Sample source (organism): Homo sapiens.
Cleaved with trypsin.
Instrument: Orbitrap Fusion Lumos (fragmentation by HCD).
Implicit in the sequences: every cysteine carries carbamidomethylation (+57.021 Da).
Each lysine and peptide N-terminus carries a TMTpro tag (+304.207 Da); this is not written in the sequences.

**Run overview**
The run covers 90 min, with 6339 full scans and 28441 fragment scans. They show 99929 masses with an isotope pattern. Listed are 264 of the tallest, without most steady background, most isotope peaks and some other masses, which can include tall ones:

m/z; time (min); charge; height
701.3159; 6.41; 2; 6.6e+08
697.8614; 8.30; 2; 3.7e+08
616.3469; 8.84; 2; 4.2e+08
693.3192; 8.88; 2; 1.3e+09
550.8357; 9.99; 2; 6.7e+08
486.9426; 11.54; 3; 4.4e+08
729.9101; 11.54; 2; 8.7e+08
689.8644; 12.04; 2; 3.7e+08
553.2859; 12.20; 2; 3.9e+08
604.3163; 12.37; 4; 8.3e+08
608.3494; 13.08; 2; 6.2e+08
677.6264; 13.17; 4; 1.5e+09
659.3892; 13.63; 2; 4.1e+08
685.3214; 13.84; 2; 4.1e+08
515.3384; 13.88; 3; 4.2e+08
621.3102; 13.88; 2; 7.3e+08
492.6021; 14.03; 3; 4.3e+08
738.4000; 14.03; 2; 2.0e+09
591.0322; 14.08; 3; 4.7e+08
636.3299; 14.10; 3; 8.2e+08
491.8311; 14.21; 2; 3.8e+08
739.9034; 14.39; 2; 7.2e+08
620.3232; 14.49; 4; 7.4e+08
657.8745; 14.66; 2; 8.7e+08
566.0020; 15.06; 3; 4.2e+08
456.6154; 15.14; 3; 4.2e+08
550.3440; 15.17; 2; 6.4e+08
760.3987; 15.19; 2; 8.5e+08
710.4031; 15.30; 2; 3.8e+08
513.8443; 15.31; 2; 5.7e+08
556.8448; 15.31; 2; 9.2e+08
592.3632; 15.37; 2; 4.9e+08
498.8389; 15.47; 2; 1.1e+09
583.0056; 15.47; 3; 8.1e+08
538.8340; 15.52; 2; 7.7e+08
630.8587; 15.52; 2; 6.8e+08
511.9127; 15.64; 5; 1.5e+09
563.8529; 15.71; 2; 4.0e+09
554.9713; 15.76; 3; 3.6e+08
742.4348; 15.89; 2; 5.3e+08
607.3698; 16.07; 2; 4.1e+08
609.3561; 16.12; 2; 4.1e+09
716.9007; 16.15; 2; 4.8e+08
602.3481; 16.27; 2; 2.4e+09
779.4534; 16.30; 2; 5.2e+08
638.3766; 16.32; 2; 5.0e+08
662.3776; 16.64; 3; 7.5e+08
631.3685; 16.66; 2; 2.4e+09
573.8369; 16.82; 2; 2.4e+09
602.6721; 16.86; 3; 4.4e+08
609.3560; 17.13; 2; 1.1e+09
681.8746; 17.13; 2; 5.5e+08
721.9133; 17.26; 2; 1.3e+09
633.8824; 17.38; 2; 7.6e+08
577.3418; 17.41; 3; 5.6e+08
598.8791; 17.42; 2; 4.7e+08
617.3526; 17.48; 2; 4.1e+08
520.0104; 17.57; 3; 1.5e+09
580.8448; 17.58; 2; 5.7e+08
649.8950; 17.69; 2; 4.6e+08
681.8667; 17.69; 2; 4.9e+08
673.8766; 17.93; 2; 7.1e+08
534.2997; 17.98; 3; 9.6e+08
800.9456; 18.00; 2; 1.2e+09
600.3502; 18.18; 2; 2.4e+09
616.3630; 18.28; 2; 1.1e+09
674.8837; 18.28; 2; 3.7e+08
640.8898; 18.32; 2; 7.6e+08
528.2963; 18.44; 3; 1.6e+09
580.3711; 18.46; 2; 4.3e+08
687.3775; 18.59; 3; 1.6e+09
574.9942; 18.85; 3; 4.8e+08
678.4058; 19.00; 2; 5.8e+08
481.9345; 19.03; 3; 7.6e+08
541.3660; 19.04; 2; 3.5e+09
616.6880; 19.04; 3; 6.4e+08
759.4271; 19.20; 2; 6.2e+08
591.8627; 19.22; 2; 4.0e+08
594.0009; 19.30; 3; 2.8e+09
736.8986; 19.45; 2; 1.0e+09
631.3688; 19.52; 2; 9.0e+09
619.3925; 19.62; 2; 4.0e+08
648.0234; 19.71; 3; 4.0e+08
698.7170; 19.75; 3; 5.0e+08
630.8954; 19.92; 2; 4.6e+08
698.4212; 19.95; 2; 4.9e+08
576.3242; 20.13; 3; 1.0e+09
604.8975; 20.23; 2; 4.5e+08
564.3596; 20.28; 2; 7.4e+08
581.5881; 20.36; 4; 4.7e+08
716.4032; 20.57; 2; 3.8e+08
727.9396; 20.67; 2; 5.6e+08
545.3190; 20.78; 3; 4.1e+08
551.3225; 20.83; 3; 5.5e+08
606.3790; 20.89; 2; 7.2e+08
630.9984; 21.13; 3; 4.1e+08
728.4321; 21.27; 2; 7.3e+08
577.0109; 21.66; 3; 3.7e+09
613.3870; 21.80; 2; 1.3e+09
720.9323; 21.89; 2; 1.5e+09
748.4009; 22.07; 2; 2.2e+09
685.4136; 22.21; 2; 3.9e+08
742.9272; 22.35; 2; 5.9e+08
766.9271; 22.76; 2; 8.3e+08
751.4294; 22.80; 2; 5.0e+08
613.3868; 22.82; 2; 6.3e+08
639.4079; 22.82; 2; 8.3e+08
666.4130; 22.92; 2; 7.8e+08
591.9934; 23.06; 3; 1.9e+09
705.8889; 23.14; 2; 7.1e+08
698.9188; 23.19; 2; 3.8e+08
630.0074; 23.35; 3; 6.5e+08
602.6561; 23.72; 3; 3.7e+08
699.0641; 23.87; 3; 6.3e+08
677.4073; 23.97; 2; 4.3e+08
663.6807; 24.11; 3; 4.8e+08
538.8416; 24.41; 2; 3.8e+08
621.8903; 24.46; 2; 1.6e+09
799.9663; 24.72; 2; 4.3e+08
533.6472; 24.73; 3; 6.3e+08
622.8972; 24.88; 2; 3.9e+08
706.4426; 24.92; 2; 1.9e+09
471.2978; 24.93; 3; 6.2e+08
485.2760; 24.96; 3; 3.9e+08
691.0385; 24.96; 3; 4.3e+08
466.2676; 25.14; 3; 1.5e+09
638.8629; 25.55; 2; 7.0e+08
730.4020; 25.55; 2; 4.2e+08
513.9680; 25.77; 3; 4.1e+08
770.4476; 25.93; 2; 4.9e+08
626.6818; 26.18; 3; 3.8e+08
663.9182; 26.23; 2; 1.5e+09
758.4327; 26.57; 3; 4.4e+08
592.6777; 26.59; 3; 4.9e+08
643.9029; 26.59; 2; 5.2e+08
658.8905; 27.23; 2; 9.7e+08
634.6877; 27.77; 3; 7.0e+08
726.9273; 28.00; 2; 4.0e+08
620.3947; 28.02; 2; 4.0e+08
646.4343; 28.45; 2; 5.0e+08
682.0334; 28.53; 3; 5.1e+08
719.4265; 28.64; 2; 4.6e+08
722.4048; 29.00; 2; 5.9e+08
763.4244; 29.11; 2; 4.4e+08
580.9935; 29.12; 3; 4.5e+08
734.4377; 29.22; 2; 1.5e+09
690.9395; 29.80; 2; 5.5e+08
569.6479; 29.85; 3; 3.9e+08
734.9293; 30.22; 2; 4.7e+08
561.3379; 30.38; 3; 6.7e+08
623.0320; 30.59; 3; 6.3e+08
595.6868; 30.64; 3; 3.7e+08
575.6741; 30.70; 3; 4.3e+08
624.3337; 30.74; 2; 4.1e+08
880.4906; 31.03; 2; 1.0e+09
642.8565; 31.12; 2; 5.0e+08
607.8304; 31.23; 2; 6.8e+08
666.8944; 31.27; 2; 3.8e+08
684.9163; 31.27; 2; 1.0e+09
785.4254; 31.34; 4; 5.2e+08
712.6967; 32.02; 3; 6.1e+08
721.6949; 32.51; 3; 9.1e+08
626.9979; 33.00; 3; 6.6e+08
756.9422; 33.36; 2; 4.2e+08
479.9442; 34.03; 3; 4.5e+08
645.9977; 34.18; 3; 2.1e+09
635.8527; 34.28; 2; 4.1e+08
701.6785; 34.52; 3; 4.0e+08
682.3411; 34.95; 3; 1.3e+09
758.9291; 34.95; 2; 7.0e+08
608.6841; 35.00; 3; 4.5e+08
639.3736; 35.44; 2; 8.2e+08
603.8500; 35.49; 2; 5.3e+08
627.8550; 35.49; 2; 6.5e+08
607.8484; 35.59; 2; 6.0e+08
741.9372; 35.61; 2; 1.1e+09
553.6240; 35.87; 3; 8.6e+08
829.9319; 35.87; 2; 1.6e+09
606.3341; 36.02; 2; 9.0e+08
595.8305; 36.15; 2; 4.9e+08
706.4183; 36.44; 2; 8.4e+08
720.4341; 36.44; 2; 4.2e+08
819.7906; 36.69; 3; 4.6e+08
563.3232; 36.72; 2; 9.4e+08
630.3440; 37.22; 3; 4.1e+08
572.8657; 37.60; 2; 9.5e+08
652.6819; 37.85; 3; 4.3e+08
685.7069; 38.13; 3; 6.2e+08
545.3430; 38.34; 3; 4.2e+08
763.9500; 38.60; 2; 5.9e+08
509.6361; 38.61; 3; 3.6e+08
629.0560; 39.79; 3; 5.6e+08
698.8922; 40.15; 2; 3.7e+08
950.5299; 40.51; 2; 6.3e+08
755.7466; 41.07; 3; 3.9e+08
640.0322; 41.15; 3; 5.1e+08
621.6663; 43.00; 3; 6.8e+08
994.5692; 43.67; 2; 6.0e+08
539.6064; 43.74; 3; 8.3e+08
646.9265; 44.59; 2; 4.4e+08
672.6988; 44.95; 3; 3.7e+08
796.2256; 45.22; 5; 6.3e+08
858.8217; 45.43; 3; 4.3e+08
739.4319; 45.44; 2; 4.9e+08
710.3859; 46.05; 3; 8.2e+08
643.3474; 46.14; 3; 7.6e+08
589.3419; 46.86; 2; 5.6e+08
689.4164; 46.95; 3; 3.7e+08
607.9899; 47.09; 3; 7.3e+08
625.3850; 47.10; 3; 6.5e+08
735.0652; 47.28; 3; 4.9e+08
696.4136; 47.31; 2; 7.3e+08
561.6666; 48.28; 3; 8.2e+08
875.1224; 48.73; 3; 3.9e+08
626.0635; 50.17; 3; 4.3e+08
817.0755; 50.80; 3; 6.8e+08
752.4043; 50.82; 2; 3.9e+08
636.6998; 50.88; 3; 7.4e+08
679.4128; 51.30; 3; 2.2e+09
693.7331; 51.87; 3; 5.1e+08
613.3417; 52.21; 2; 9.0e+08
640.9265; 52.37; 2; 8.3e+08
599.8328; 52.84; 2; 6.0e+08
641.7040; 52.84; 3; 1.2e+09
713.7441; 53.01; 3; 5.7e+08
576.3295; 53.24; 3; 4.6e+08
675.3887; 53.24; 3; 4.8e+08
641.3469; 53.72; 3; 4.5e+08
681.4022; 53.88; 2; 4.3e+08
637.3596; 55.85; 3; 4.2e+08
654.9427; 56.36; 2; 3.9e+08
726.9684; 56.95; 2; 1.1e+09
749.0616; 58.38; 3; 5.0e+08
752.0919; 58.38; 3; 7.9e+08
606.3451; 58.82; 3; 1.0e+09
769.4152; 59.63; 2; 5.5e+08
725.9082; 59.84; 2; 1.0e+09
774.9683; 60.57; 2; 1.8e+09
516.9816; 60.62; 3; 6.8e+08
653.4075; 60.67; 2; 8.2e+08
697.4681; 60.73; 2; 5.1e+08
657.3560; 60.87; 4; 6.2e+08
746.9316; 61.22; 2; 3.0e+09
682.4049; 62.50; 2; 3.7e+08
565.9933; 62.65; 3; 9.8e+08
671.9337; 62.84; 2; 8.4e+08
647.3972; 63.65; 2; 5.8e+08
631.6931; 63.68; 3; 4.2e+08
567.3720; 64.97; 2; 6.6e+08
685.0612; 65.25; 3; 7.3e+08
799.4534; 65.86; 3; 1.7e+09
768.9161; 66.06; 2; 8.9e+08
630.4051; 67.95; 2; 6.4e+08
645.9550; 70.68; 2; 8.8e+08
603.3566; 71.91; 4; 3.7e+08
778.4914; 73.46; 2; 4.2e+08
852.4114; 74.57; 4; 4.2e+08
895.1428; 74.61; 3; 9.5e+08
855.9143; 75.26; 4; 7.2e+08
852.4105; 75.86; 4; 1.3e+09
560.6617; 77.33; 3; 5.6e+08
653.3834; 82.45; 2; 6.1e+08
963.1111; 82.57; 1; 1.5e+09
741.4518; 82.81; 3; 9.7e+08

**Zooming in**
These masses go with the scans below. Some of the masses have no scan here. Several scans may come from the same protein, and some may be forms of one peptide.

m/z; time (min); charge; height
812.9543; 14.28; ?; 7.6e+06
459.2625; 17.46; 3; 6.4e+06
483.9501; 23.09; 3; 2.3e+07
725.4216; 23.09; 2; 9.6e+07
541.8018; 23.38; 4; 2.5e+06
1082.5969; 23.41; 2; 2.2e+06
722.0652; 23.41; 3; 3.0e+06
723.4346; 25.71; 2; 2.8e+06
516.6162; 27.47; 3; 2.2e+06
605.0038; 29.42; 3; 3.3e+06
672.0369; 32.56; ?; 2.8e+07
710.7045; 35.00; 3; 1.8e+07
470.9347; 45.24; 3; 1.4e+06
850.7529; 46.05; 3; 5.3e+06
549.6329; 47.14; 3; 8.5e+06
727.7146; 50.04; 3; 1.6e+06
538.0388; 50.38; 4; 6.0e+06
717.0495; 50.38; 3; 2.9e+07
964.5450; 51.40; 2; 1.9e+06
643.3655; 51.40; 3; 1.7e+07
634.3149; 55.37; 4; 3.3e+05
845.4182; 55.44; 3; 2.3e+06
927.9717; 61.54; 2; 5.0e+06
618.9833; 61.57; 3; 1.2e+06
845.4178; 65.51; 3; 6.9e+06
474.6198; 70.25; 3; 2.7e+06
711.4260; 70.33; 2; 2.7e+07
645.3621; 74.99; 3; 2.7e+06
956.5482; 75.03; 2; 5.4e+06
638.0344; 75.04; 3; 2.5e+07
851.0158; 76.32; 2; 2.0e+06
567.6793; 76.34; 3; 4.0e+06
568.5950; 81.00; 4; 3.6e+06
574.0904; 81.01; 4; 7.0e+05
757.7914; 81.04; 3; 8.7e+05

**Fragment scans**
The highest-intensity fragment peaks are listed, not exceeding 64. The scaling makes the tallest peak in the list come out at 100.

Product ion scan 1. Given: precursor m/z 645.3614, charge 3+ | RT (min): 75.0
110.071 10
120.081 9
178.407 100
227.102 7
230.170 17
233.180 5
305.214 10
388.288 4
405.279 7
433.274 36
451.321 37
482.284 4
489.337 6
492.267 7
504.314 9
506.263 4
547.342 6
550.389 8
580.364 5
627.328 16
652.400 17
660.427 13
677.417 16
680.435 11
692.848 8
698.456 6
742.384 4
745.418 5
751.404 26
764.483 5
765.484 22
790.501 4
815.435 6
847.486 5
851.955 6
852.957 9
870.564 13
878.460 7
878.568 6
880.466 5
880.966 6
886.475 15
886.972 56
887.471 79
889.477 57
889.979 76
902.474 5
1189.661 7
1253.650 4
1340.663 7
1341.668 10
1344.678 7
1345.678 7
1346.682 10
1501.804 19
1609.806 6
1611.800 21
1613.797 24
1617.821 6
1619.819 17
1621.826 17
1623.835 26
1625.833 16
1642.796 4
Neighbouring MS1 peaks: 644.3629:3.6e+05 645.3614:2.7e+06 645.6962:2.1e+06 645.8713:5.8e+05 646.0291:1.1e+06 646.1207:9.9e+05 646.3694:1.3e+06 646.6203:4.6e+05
Rank 1: QPTNPFLEMVK with a sodium ion in place of a proton (+21.982 Da) (unlocalised), 0.90
Matched peaks:
451.321  y1
433.274  b1
751.404  y10²⁺
1501.804  y10
305.214  intact tag
120.081  immonium F
550.389  y2
1189.661  y7
405.279  a1
815.435  y4-NH3
745.418  b4
1253.650  b8

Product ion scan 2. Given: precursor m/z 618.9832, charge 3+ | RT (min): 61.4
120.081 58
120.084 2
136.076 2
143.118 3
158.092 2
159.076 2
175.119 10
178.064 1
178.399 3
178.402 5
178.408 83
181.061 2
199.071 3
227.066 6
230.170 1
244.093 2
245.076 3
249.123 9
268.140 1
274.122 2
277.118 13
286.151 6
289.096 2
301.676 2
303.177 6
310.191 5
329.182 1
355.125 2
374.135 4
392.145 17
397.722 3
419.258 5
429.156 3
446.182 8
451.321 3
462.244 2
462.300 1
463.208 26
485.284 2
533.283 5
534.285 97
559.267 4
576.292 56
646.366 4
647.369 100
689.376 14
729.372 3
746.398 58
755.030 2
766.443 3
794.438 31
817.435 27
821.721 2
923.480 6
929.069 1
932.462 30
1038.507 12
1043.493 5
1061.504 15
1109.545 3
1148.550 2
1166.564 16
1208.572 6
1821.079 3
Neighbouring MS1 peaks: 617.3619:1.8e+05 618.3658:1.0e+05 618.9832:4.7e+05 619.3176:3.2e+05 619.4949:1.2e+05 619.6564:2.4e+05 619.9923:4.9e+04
Rank 1: NDIFEDAGILCQR, 0.99
Matched peaks:
647.369  b3
534.285  b2
746.398  y6
120.081  immonium F
576.292  y4
794.438  b4
932.462  y8
817.435  y7
463.208  y3
392.145  int FED
1166.564  b8
1061.504  y9
689.376  y5
277.118  int FE
1038.507  b6
175.119  y1
249.123  int FE-CO
446.182  y3-NH3
303.177  y2
1208.572  y10
923.480  b5
227.066  int ED-H2O
286.151  y2-NH3
419.258  b1
1043.493  y9-H2O
559.267  y4-NH3
374.135  int FED-H2O
1109.545  b7
766.443  a4
245.076  int ED
729.372  y6-NH3
289.096  int CQ
158.092  y1-NH3
274.122  int LC
244.093  int DAG
1148.550  b8-H2O

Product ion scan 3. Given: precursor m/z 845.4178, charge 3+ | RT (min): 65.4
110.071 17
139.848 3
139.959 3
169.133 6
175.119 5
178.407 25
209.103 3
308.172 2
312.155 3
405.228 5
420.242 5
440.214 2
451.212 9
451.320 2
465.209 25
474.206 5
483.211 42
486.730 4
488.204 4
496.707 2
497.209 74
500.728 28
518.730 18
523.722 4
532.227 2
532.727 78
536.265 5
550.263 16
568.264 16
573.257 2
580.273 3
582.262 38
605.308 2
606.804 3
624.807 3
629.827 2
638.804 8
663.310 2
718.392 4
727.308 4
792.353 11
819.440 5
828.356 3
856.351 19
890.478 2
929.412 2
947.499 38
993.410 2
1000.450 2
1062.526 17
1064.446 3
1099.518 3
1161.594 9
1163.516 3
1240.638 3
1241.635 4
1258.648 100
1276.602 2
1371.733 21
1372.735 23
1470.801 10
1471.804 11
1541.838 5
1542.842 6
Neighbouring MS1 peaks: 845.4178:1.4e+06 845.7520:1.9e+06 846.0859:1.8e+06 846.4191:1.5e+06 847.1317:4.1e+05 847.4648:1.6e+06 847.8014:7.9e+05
Rank 1: DCM[+15.9949]EHAVLPVDGATLAEVMR, 0.99
Matched peaks:
1258.648  y12
532.727  b6²⁺
497.209  b5²⁺
582.262  b7²⁺
947.499  y9
1372.735  y13+i
1371.733  y13
856.351  b4
1062.526  y10
110.071  immonium H
792.353  b4-CH4SO
1471.804  y14+i
1470.801  y14
1161.594  y11
638.804  b8²⁺
1542.842  y15+i
405.228  y3
1541.838  y15
420.242  b1
175.119  y1
819.440  y7
1241.635  y12-H2O+i
523.722  b6-H2O²⁺
488.204  b5-H2O²⁺
718.392  y6
727.308  b3
1240.638  y12-H2O
580.273  b2
1099.518  b7-CH4SO
312.155  int PVD
1064.446  b6
1163.516  b7
209.103  int HA
828.356  a4
629.827  y12²⁺
440.214  int PVDGA
1000.450  b6-CH4SO
1276.602  b8
605.308  y5
663.310  b3-CH4SO
929.412  b5-CH4SO
890.478  y8
308.172  int HAV
573.257  b7-H2O²⁺
993.410  b5

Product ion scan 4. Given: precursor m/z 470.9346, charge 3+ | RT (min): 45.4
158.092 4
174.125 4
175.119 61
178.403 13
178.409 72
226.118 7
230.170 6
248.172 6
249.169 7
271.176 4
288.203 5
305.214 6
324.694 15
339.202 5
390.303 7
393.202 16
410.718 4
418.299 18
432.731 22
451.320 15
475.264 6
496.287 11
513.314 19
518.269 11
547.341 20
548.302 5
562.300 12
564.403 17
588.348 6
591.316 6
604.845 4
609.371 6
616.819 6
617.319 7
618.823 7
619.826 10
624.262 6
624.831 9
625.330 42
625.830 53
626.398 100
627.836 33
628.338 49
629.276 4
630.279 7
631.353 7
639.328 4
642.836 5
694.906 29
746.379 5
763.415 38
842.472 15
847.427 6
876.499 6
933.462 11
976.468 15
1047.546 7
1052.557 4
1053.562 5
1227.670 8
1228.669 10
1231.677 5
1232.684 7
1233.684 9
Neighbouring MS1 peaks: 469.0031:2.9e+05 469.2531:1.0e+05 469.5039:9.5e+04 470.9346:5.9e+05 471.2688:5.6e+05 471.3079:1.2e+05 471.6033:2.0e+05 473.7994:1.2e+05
Rank 1: IETDLPQIR plus a sodium ion in place of a proton (+21.982 Da), site not determined, 0.90
Matched peaks:
626.398  y5
175.119  y1
432.731  y7²⁺
547.341  b2
513.314  y4
418.299  b1
976.468  y8-NH3
496.287  y4-NH3
390.303  a1
847.427  y7-NH3
609.371  y5-NH3
305.214  intact tag
288.203  y2
339.202  int LPQ
746.379  y6-NH3
158.092  y1-NH3
271.176  y2-NH3

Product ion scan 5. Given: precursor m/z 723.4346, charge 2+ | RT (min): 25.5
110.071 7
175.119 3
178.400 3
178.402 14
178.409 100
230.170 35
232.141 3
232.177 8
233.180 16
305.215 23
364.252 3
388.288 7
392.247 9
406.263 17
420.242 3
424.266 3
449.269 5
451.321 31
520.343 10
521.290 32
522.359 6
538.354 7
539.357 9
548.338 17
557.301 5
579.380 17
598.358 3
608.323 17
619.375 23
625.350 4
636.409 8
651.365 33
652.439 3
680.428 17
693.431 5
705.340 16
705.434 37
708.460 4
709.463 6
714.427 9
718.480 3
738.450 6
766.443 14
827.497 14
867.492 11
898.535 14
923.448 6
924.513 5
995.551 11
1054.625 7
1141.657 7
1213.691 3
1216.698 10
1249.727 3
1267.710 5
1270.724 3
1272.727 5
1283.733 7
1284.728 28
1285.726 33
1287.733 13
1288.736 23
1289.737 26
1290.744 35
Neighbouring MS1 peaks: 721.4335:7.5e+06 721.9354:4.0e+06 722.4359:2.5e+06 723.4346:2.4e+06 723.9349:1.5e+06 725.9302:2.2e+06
Rank 1: SGVAFTGAK, 0.99
Matched peaks:
451.321  y1
305.215  intact tag
619.375  b4
548.338  b3
579.380  y3
680.428  y4
827.497  y5
898.535  y6
766.443  b5
995.551  b8
867.492  b6
520.343  a3
714.427  p-H2O²⁺
392.247  b1
1054.625  y8
522.359  y2
738.450  a5
449.269  b2
924.513  b7
364.252  a1

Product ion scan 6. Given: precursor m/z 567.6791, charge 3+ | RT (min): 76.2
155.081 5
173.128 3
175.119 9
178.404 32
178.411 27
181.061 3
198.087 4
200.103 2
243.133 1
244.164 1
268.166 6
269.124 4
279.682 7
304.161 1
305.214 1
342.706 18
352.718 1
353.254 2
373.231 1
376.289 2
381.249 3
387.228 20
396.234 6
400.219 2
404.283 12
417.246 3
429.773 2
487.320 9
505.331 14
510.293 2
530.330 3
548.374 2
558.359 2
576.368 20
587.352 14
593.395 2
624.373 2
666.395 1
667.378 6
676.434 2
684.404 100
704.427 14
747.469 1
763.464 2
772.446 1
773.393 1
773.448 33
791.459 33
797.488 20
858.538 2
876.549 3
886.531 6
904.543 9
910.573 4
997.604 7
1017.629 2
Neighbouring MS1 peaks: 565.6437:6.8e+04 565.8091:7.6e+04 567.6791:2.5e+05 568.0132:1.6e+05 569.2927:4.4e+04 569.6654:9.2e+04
Rank 1: VTAQSIIPGILER, 0.99
Matched peaks:
684.404  y6
791.459  b5
773.448  b5-H2O
576.368  b3
797.488  y7
342.706  y6²⁺
505.331  b2
587.352  y5
704.427  b4
404.283  b1
487.320  b2-H2O
175.119  y1
904.543  b6
997.604  y9
268.166  int IPG
886.531  b6-H2O
667.378  y6-NH3
155.081  int PG
910.573  y8
417.246  y3
381.249  int IIPG
876.549  a6
530.330  y4
558.359  b3-H2O
548.374  a3
510.293  int PGILE
676.434  a4
400.219  y3-NH3
763.464  a5
200.103  int AQ
376.289  a1
1017.629  b7
243.133  int LE
305.214  intact tag
666.395  y6-H2O
304.161  y2

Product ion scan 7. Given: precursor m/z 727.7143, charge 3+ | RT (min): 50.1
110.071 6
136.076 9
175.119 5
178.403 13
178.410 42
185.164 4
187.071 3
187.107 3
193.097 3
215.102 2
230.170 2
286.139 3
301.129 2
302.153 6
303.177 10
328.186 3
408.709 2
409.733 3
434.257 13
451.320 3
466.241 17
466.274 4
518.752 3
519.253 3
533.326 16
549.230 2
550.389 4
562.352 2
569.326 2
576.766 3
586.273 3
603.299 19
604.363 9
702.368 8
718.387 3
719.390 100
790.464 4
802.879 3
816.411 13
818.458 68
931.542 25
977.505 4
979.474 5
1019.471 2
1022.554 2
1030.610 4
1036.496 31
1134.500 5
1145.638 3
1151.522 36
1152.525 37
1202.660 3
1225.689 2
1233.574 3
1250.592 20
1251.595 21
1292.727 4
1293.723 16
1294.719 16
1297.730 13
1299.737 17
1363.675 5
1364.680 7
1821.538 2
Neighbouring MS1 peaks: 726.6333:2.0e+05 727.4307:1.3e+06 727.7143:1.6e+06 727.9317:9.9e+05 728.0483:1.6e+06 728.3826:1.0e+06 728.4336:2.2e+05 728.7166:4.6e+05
Rank 1: EVADVLVDGYNVHYGAR, 0.99
Matched peaks:
719.390  b4
818.458  b5
1152.525  y10+i
1151.522  y10
1036.496  y9
931.542  b6
1251.595  y11+i
1250.592  y11
603.299  y5
466.241  y4
533.326  b2
816.411  y7
434.257  b1
303.177  y3
604.363  b3
136.076  immonium Y
702.368  y6
1364.680  y12+i
302.153  y5²⁺
110.071  immonium H
175.119  y1
979.474  y8
1363.675  y12
1134.500  y10-NH3
1030.610  b7
790.464  a5
586.273  y5-NH3
1233.574  y11-NH3
519.253  y9²⁺+i
518.752  y9²⁺
187.071  int AD
1145.638  b8
1202.660  b9
328.186  int DVL
286.139  int VAD
187.107  int DV-CO
301.129  int HY
1019.471  y9-NH3
215.102  int DV
408.709  y7²⁺

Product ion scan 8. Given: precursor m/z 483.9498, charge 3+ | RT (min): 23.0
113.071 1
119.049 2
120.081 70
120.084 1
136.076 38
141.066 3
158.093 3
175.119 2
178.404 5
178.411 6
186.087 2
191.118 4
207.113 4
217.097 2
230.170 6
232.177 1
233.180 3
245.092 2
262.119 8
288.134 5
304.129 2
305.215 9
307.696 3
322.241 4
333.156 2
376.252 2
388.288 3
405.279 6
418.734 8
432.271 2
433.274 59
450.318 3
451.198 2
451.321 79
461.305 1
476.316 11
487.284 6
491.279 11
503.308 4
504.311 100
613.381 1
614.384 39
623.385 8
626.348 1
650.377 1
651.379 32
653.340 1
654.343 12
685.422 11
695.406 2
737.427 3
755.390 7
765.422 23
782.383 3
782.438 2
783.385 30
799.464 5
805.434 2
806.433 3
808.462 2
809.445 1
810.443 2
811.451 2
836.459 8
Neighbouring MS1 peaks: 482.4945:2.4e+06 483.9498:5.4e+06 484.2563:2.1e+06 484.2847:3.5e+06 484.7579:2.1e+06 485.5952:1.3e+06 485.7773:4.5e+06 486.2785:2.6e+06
Rank 1: QAFNAYK, 0.99
Matched peaks:
504.311  b2
451.321  y1
120.081  immonium F
433.274  b1
614.384  y2
136.076  immonium Y
651.379  b3
765.422  b4
685.422  y3
476.316  a2
305.215  intact tag
262.119  int FN
623.385  a3
836.459  b5
487.284  b2-NH3
405.279  a1
799.464  y4
158.093  int NA-CO
737.427  a4
307.696  y2²⁺
808.462  a5
333.156  int AFN
186.087  int NA
782.438  y4-NH3

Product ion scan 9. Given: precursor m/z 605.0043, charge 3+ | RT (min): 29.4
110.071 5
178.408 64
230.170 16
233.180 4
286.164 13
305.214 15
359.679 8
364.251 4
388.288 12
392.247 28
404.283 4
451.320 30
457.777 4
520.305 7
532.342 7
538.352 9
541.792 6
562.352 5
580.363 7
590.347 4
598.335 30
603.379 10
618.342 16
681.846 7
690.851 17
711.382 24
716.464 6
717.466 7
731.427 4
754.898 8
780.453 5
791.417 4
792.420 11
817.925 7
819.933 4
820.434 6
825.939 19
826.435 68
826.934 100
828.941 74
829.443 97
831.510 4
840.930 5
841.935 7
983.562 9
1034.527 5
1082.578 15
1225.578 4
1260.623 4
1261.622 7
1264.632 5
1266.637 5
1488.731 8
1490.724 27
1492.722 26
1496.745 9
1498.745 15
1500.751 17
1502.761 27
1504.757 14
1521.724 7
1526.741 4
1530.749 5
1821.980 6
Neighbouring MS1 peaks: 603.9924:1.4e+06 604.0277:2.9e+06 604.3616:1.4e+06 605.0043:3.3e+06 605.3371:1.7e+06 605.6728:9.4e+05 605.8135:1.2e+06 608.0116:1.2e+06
Rank 1: unassigned

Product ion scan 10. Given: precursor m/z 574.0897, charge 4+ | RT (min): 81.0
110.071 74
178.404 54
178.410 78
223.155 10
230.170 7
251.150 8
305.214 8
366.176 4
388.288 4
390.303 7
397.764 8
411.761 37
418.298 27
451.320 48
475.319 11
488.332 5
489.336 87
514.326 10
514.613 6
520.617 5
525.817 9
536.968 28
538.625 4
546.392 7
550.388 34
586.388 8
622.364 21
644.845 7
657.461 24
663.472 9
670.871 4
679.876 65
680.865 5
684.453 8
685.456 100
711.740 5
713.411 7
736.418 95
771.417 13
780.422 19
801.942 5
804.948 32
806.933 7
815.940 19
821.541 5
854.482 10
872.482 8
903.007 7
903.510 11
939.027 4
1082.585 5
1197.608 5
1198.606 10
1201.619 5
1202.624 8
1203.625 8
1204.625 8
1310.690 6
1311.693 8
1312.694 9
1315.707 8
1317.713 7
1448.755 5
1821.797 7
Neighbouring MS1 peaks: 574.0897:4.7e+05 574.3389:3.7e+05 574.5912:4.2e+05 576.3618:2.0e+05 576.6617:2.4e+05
Rank 1: IAPVHIDSEAISALVK with a sodium ion in place of a proton (+21.982 Da) (unlocalised), 0.90
Matched peaks:
685.456  b4
736.418  y11²⁺
489.336  b2
110.071  immonium H
679.876  y10²⁺
451.320  y1
411.761  b5²⁺
550.388  y2
804.948  y12²⁺
536.968  y12³⁺
418.298  b1
657.461  a4
622.364  y9²⁺
780.422  b12²⁺
815.940  b13²⁺
771.417  b12-H2O²⁺
903.510  y14²⁺+i
854.482  y13²⁺
223.155  int HI-CO
663.472  y3
525.817  b7²⁺
251.150  int HI
586.388  b3
305.214  intact tag
872.482  b14²⁺
903.007  y14²⁺
390.303  a1
806.933  b13-H2O²⁺
644.845  b9²⁺
821.541  y5
366.176  int HID
670.871  y10-H2O²⁺

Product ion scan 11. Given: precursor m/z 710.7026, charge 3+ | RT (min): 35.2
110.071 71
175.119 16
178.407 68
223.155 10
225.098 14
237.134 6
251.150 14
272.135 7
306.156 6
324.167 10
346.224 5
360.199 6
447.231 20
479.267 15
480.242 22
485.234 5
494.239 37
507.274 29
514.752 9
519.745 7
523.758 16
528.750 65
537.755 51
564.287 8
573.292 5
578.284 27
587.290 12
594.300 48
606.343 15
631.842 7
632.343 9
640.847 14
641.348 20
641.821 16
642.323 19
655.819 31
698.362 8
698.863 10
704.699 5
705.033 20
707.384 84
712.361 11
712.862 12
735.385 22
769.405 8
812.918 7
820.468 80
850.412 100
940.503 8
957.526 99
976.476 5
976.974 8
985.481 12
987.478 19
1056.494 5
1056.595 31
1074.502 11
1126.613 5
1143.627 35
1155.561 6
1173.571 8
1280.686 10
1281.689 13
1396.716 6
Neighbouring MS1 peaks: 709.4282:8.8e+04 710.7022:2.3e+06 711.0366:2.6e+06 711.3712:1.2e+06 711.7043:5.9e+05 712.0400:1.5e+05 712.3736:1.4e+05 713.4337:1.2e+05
Rank 1: SDVEDHSVHLLFSANR, 0.99
Matched peaks:
850.412  b5
957.526  y8
707.384  y6
820.468  y7
110.071  immonium H
528.750  b7-H2O²⁺
537.755  b7²⁺
594.300  y5
494.239  b6²⁺
1143.627  y10
1056.595  y9
655.819  b9²⁺
507.274  b2
578.284  b8-H2O²⁺
735.385  b4
705.033  p-NH3³⁺
641.348  y11²⁺+i
447.231  y4
987.478  b6
175.119  y1
606.343  b3
479.267  y8²⁺
225.098  int HS
640.847  y11²⁺
251.150  int HL
1281.689  y11+i
587.290  b8²⁺
712.862  b10²⁺+i
712.361  b10²⁺
1074.502  b7
1280.686  y11
324.167  int HSV
223.155  int HL-CO
698.863  y12²⁺+i
632.343  y11-H2O²⁺+i
1173.571  b8
940.503  y8-NH3
698.362  y12²⁺
272.135  y2-NH3
631.842  y11-H2O²⁺
237.134  int VH
360.199  y3
1155.561  b8-H2O
306.156  int HSV-H2O
1056.494  b7-H2O
704.699  p-H2O³⁺
485.234  b6-H2O²⁺

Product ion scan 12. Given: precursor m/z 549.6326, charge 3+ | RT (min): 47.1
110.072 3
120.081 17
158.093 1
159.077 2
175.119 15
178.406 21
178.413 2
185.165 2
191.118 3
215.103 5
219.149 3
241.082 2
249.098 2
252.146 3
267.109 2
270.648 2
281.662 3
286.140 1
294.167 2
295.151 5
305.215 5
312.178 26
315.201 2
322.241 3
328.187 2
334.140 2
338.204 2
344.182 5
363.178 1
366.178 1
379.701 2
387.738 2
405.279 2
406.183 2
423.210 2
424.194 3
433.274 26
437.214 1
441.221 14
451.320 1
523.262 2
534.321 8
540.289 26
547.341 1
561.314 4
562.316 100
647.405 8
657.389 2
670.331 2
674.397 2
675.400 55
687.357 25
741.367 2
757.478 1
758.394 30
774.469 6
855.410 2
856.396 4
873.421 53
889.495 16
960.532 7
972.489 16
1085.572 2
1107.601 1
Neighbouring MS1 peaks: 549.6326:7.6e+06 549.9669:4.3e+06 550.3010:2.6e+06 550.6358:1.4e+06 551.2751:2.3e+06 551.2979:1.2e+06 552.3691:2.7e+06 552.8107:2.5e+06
Rank 1: QELVDAFVEHR, 0.99
Matched peaks:
562.316  b2
675.400  b3
873.421  y7
758.394  y6
433.274  b1
540.289  y4
312.178  y2
687.357  y5
120.081  immonium F
972.489  y8
889.495  b5
175.119  y1
441.221  y3
534.321  a2
647.405  a3
960.532  b6
774.469  b4
215.103  int VD
344.182  y5²⁺
305.215  intact tag
295.151  y2-NH3
856.396  y7-NH3
110.072  immonium H
424.194  y3-NH3
270.648  y4²⁺
328.187  int LVD
379.701  y6²⁺
405.279  a1
670.331  y5-NH3
855.410  y7-H2O
423.210  y3-H2O
523.262  y4-NH3
334.140  int DAF
249.098  int EH-H2O
741.367  y6-NH3
294.167  y2-H2O
1085.572  y9
267.109  int EH
657.389  b3-H2O
158.093  y1-NH3
286.140  int VDA
366.178  int VEH
437.214  y7²⁺
1107.601  b7

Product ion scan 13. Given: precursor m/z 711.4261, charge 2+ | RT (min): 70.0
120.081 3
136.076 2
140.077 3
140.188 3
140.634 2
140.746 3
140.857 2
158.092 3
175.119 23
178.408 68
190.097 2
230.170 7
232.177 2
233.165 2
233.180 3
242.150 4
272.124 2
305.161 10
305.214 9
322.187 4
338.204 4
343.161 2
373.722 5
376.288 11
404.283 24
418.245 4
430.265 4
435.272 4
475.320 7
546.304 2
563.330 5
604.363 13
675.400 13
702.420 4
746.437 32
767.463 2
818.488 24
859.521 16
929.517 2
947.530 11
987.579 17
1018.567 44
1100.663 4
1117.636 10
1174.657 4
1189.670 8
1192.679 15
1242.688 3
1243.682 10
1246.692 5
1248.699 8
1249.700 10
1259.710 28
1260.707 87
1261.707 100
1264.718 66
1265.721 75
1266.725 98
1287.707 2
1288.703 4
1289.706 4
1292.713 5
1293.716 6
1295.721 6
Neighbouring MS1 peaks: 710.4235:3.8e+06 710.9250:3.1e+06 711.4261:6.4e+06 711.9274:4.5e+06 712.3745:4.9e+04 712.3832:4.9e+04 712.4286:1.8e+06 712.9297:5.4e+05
Rank 1: VAEAAIQIFR, 0.99
Matched peaks:
1018.567  y9
746.437  b5
404.283  b1
818.488  y7
175.119  y1
987.579  b7
859.521  b6
675.400  b4
604.363  b3
376.288  a1
947.530  y8
305.161  y2-NH3
305.214  intact tag
475.320  b2
563.330  y4
322.187  y2
435.272  y3
702.420  p-H2O²⁺
1100.663  b8
418.245  y3-NH3
158.092  y1-NH3
120.081  immonium F
343.161  int AEAA
546.304  y4-NH3
929.517  y8-H2O
272.124  int AEA

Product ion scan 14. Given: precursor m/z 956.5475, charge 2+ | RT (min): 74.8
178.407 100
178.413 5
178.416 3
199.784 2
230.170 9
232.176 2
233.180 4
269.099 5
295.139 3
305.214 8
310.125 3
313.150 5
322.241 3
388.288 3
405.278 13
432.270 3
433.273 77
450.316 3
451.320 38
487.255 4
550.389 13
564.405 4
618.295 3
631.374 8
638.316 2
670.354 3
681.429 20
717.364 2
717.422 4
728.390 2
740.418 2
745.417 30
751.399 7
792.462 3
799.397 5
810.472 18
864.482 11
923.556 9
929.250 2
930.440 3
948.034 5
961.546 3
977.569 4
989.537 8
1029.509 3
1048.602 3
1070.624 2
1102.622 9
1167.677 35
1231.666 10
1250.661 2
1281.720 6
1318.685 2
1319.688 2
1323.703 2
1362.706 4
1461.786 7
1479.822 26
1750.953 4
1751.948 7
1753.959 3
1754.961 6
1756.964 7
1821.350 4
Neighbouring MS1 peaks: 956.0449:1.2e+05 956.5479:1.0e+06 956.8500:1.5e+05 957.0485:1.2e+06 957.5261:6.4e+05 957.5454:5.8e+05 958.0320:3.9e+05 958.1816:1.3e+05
Compared with scan 1, the neutral mass is about 21.98 Da lighter. Recurring here: scan 1's b1, b4, y1 and y2. Shifted by that mass, divided by the ion's charge: that scan's b8 to 1231.666, y7 to 1167.677, y10 to 1479.822, y10²⁺ to 740.418.
Rank 1: QPTNPFLEMVK, 0.99
Matched peaks:
433.273  b1
451.320  y1
1167.677  y7
745.417  b4
1479.822  y10
681.429  y3
810.472  y4
405.278  a1
550.389  y2
1231.666  b8
923.556  y5
1102.622  b7
631.374  b3
989.537  b6
305.214  intact tag
1461.786  b10
1281.720  y8
948.034  p-NH3²⁺
313.150  int PTN
487.255  int PFLE
1362.706  b9
717.422  a4
295.139  int PTN-H2O
618.295  int PFLEM
961.546  a6
792.462  y4-H2O
670.354  int PTNPFL
1070.624  y6
728.390  b4-NH3
740.418  y10²⁺
717.364  int PFLEMV

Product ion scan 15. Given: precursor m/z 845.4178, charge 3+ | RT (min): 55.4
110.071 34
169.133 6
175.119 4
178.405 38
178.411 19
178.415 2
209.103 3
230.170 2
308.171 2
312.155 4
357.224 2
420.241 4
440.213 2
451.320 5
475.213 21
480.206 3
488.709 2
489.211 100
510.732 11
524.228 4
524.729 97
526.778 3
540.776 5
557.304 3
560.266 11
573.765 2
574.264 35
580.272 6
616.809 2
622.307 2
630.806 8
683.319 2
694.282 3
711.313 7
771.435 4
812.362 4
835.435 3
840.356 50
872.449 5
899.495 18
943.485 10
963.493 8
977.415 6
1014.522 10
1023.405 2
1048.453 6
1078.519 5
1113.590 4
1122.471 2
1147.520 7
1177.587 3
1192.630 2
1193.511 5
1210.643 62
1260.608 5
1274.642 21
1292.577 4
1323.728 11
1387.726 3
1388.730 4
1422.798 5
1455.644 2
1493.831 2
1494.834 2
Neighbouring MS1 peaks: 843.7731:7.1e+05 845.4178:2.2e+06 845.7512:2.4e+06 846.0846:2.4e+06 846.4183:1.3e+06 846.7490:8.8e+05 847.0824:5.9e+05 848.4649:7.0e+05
The same precursor as scan 3, but 10 min earlier. A modification may sit on another residue here, which would move the fragments between the two sites. The peaks in common include that scan's b1, b2 and y1.
Rank 1: DCMEHAVLPVDGATLAEVM[+15.9949]R, 0.99
Matched peaks:
489.211  b5²⁺
524.729  b6²⁺
1210.643  y12-CH4SO
840.356  b4
574.264  b7²⁺
110.071  immonium H
1274.642  y12
899.495  y9-CH4SO
1323.728  y13-CH4SO
1014.522  y10-CH4SO
630.806  b8²⁺
963.493  y9
711.313  b3
1147.520  b7
977.415  b5
1048.453  b6
580.272  b2
1422.798  y14-CH4SO
1078.519  y10
1260.608  b8
812.362  a4
1388.730  y13+i
1113.590  y11-CH4SO
420.241  b1
175.119  y1
312.155  int PVD
771.435  y7-CH4SO
1387.726  y13
209.103  int HA
1177.587  y11
480.206  b5-H2O²⁺
557.304  y5-CH4SO
835.435  y7
1494.834  y15-CH4SO+i
440.213  int PVDGA
357.224  y3-CH4SO
683.319  a3
1493.831  y15-CH4SO
308.171  int HAV

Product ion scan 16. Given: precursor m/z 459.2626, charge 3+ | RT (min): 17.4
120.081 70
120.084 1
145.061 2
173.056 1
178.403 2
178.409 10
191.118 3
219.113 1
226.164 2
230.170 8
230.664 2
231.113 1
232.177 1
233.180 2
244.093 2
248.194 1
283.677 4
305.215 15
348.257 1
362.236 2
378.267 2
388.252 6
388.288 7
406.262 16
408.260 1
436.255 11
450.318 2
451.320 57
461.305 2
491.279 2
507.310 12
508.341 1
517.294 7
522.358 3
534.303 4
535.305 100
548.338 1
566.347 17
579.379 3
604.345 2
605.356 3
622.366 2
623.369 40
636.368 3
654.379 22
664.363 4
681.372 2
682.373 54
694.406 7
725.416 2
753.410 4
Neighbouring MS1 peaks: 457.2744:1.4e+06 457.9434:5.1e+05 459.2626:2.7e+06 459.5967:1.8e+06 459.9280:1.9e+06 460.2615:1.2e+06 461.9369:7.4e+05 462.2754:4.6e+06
Rank 1: TEFAGDK, 0.99
Matched peaks:
535.305  b2
120.081  immonium F
451.320  y1
682.373  b3
623.369  y3
654.379  a3
566.347  y2
406.262  b1
305.215  intact tag
507.310  a2
694.406  y4
517.294  b2-H2O
664.363  b3-H2O
753.410  b4
283.677  y2²⁺
191.118  int FA-CO
605.356  y3-H2O
378.267  a1
244.093  int AGD
145.061  int GD-CO
226.164  y1²⁺
725.416  a4
173.056  int GD
548.338  y2-H2O
219.113  int FA

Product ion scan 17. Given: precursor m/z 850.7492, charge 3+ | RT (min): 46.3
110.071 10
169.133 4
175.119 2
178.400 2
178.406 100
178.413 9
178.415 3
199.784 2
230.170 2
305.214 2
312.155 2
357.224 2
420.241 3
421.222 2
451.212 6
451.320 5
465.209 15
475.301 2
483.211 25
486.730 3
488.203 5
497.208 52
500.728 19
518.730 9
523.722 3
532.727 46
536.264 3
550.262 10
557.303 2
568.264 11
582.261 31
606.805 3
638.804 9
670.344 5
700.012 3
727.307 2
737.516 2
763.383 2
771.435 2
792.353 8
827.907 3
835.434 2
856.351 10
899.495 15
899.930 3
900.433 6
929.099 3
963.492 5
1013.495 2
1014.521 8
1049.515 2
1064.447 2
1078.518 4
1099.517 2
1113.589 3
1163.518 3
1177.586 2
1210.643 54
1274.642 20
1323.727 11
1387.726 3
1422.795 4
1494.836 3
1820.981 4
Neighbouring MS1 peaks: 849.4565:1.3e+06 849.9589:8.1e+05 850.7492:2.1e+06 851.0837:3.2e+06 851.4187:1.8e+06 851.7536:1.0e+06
Compared with scan 3, this peptide measures about 15.99 Da heavier. Recurring here: scan 3's b4, b5²⁺, b6, b6²⁺, b7, b7²⁺, b8²⁺ and y1. Shifted by that mass: that scan's y3 to 421.222, y7 to 835.434, y9 to 963.492, y10 to 1078.518, y11 to 1177.586.
Rank 1: DCM[+15.9949]EHAVLPVDGATLAEVM[+15.9949]R, 0.99
Matched peaks:
1210.643  y12-CH4SO
497.208  b5²⁺
532.727  b6²⁺
582.261  b7²⁺
1274.642  y12
899.495  y9-CH4SO
1323.727  y13-CH4SO
550.262  y4
856.351  b4
110.071  immonium H
638.804  b8²⁺
792.353  b4-CH4SO
1014.521  y10-CH4SO
963.492  y9
488.203  b5-H2O²⁺
1422.795  y14-CH4SO
1078.518  y10
1113.589  y11-CH4SO
420.241  b1
1387.726  y13
523.722  b6-H2O²⁺
1163.518  b7
899.930  b14-H2O²⁺
175.119  y1
312.155  int PVD
835.434  y7
1099.517  b7-CH4SO
727.307  b3
1064.447  b6
1177.586  y11
357.224  y3-CH4SO
557.303  y5-CH4SO
771.435  y7-CH4SO
421.222  y3
305.214  intact tag

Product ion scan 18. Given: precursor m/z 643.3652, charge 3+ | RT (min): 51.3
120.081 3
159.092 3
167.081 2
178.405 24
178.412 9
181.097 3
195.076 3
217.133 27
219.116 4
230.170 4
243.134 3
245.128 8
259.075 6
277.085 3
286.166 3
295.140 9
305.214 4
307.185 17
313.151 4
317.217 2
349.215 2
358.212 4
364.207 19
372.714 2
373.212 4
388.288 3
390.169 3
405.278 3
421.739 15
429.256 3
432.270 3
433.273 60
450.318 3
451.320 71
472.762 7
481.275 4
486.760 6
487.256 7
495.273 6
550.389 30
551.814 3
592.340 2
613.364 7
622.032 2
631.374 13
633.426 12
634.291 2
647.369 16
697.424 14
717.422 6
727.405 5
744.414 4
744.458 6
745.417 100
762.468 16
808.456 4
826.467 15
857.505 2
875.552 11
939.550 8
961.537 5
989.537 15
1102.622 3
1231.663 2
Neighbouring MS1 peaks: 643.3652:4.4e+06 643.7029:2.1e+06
Relative to scan 14, this peptide measures about 15.99 Da heavier. Recurring here: that scan's b1, b3, b4, b6, b7, b8, y1 and y2. Shifted by that mass: scan 14's y3 to 697.424, y4 to 826.467, y5 to 939.550.
Rank 1: QPTNPFLEM[+15.9949]VK, 0.99
Matched peaks:
745.417  b4
451.320  y1
433.273  b1
550.389  y2
217.133  int PF-CO
762.468  y4-CH4SO
826.467  y4
989.537  b6
697.424  y3
631.374  b3
633.426  y3-CH4SO
875.552  y5-CH4SO
295.140  int PTN-H2O
245.128  int PF
939.550  y5
487.256  int PFLE
613.364  b3-H2O
259.075  int EM[+15.9949]-H2O
717.422  a4
961.537  a6
727.405  b4-H2O
358.212  int PFL
313.151  int PTN
808.456  y4-H2O
305.214  intact tag
405.278  a1
243.134  int LE
1102.622  b7
390.169  int LEM[+15.9949]
277.085  int EM[+15.9949]
120.081  immonium F
1231.663  b8
622.032  p-CH4SO³⁺
592.340  y7²⁺
349.215  y3²⁺
317.217  y3-CH4SO²⁺
634.291  int PFLEM[+15.9949]

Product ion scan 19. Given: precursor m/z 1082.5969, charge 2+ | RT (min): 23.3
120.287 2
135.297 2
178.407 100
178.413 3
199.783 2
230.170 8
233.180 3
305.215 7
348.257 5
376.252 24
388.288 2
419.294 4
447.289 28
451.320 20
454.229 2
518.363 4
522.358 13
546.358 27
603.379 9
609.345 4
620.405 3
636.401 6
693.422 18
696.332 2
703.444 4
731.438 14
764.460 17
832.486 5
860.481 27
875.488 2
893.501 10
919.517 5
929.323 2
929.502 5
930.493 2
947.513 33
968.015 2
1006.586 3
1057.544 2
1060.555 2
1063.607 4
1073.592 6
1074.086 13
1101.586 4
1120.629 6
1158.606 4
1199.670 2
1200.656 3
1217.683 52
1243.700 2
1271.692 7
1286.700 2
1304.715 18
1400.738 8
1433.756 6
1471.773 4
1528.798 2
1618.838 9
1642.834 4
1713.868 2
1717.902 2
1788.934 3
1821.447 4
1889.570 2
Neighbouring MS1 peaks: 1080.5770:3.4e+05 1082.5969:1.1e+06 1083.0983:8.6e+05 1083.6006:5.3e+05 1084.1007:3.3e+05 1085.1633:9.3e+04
Rank 1: AAVGQESPGGLEAGNAK, 0.99
Matched peaks:
1217.683  y10
947.513  b7
447.289  b2
860.481  b6
546.358  b3
376.252  b1
451.320  y1
1304.715  y11
693.422  y4
764.460  y5
731.438  b5
522.358  y2
1074.086  p-NH3²⁺
893.501  y6
1618.838  y14
603.379  b4
1400.738  b12
1271.692  b11
305.215  intact tag
636.401  y3
1073.592  p-H2O²⁺
1433.756  y12
1120.629  y9
832.486  a6
348.257  a1
919.517  a7
929.502  b7-H2O
1642.834  b15
1471.773  b13
518.363  a3
1158.606  b10
1063.607  y8
419.294  a2
703.444  a5
1101.586  b9
609.345  y10²⁺
1006.586  y7
1200.656  y10-NH3
1788.934  y16
930.493  b7-NH3
1717.902  y15
1713.868  b16
1243.700  a11
454.229  int PGGLE
875.488  y6-H2O
1528.798  b14
1199.670  y10-H2O
1286.700  y11-H2O

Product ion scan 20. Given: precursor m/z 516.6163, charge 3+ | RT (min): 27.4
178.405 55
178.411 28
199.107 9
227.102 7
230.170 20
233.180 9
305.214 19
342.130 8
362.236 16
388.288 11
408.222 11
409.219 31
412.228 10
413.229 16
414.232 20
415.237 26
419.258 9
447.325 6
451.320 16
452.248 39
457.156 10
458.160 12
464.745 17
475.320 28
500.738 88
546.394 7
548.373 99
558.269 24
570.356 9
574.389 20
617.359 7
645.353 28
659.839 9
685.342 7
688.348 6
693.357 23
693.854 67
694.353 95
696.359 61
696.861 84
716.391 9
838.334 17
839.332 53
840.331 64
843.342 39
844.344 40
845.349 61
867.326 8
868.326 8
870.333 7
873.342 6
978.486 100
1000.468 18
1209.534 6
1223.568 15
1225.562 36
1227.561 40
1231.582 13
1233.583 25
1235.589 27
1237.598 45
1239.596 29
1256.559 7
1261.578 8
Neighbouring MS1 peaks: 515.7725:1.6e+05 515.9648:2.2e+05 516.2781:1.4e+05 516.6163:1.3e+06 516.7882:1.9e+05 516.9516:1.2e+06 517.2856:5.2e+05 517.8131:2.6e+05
Rank 1: GGPEAFDPK, carrying a sodium ion in place of a proton (+21.982 Da) at an undetermined site, 0.40
Matched peaks:
548.373  y2
452.248  y5²⁺
645.353  b4
305.214  intact tag
1000.468  b7
451.320  y1
362.236  b1
419.258  b2
716.391  b5
617.359  a4

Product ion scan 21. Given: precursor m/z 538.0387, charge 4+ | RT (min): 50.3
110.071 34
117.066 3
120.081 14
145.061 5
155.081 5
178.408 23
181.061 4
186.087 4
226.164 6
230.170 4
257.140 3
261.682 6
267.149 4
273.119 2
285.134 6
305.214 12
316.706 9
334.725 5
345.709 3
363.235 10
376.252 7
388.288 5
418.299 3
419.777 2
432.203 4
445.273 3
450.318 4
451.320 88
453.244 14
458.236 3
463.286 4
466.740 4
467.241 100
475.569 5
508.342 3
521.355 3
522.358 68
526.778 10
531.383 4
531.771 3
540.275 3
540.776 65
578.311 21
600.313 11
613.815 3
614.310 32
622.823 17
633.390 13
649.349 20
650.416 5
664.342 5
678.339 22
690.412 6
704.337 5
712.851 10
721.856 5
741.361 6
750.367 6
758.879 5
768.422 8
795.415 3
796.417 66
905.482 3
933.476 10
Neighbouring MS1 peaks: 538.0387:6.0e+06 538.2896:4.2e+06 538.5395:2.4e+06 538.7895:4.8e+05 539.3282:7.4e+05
Rank 1: ASDAFHFFQSGQAK, 0.99
Matched peaks:
467.241  b6²⁺
451.320  y1
522.358  y2
796.417  b5
540.776  b7²⁺
110.071  immonium H
614.310  b8²⁺
678.339  b9²⁺
578.311  b3
649.349  b4
120.081  immonium F
633.390  y3-NH3
305.214  intact tag
712.851  b10-H2O²⁺
933.476  b6
768.422  a5
376.252  b1
285.134  int FH
741.361  b11-H2O²⁺
750.367  b11²⁺
261.682  y2²⁺
226.164  y1²⁺
690.412  y4-NH3
721.856  b10²⁺
145.061  int SG
650.416  y3
186.087  int GQ
463.286  b2
432.203  int FHF
117.066  int SG-CO
905.482  a6
257.140  int FH-CO
531.771  b7-H2O²⁺
445.273  b2-H2O
345.709  y4-NH3²⁺
458.236  b6-H2O²⁺
273.119  int QSG

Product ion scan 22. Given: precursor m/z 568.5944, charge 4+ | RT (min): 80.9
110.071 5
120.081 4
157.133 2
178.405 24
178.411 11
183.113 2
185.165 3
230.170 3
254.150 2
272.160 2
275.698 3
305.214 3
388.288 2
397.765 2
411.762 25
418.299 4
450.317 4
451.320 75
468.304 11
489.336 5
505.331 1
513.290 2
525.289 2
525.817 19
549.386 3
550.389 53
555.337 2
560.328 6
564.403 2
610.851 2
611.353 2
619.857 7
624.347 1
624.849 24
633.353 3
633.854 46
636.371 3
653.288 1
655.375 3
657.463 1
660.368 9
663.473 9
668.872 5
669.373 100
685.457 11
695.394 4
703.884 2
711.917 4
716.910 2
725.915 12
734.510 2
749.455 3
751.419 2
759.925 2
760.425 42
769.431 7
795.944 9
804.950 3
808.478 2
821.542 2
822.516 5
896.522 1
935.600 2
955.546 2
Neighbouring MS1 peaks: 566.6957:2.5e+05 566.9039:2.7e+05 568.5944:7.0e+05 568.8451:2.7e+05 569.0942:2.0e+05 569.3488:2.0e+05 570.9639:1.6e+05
Relative to scan 10, this peptide measures about 21.98 Da lighter. The peaks in common include that scan's b2, b4, b5²⁺, b7²⁺, y1, y2, y3 and y5. Shifted by that mass, divided by the ion's charge: that scan's b9²⁺ to 633.854, b12²⁺ to 769.431, b13²⁺ to 804.950.
Rank 1: IAPVHIDSEAISALVK, 0.99
Matched peaks:
669.373  b10²⁺
451.320  y1
550.389  y2
633.854  b9²⁺
760.425  b12-H2O²⁺
411.762  b5²⁺
624.849  b9-H2O²⁺
525.817  b7²⁺
725.915  b11²⁺
685.457  b4
468.304  b6²⁺
663.473  y3
795.944  b13-H2O²⁺
660.368  b10-H2O²⁺
769.431  b12²⁺
560.328  b8-H2O²⁺
822.516  b5
489.336  b2
110.071  immonium H
418.299  b1
305.214  intact tag
275.698  y2²⁺
804.950  b13²⁺
272.160  int AIS
254.150  int AIS-H2O
734.510  y4
935.600  b6
821.542  y5
716.910  b11-H2O²⁺
657.463  a4

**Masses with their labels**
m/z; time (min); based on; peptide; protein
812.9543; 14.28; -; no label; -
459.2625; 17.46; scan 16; TEFAGDK; TIMM44
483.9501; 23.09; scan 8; QAFNAYK; PRPF40A (or a close relative)
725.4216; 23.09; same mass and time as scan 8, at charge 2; QAFNAYK; PRPF40A (or a close relative)
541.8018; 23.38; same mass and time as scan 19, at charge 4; AAVGQESPGGLEAGNAK; PDS5A
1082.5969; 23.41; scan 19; AAVGQESPGGLEAGNAK; PDS5A
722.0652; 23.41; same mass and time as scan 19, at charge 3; AAVGQESPGGLEAGNAK; PDS5A
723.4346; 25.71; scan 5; SGVAFTGAK; DTYMK
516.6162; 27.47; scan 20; GGPEAFDPK + a sodium ion in place of a proton (+21.982 Da) (site open) (only a guess); EXOC5, if the peptide is right
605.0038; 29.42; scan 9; no label; -
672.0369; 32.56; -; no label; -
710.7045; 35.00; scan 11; SDVEDHSVHLLFSANR; DTYMK
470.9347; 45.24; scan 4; IETDLPQIR, carrying a sodium ion in place of a proton (+21.982 Da) at an undetermined site; PDS5A
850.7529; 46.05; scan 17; DCM[+15.9949]EHAVLPVDGATLAEVM[+15.9949]R; CLUH
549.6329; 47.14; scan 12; QELVDAFVEHR; CLUH
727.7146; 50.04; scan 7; EVADVLVDGYNVHYGAR; CLPB
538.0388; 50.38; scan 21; ASDAFHFFQSGQAK; CLUH
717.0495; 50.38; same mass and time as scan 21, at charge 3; ASDAFHFFQSGQAK; CLUH
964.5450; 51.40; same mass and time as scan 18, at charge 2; QPTNPFLEM[+15.9949]VK; PDS5A
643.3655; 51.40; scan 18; QPTNPFLEM[+15.9949]VK; PDS5A
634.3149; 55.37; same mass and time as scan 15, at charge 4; DCMEHAVLPVDGATLAEVM[+15.9949]R; CLUH
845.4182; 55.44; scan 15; DCMEHAVLPVDGATLAEVM[+15.9949]R; CLUH
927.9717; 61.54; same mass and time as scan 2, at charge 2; NDIFEDAGILCQR; EXOC5
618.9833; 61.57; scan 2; NDIFEDAGILCQR; EXOC5
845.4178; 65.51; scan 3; DCM[+15.9949]EHAVLPVDGATLAEVMR; CLUH
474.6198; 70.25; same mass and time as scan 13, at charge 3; VAEAAIQIFR; PDS5A
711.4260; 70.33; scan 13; VAEAAIQIFR; PDS5A
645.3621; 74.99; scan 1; QPTNPFLEMVK with a sodium ion in place of a proton (+21.982 Da); the site is not settled; PDS5A
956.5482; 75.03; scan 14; QPTNPFLEMVK; PDS5A
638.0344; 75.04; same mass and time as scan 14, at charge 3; QPTNPFLEMVK; PDS5A
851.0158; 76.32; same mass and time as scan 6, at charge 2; VTAQSIIPGILER; CLUH
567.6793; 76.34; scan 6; VTAQSIIPGILER; CLUH
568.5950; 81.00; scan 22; IAPVHIDSEAISALVK; PDS5A
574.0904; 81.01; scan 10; IAPVHIDSEAISALVK + a sodium ion in place of a proton (+21.982 Da) (site open); PDS5A
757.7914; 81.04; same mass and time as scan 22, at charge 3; IAPVHIDSEAISALVK; PDS5A

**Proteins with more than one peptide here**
- Scans 1, 4, 10, 13, 14, 18, 19 and 22: 5 peptides of Sister chromatid cohesion protein PDS5 homolog A (PDS5A, Q29RF7). These scans cover residues 602-612, 618-633, 694-703, 709-717 and 1299-1315 of its 1337 residues.
- Scans 3, 6, 12, 15, 17 and 21: 4 peptides of Clustered mitochondria protein homolog (CLUH, O75153). These scans cover residues 482-494, 606-616, 761-780 and 975-988 of its 1309 residues.
- Scans 5 and 11: 2 peptides of Thymidylate kinase (DTYMK, P23919). These scans cover residues 61-76 and 101-109 of its 212 residues.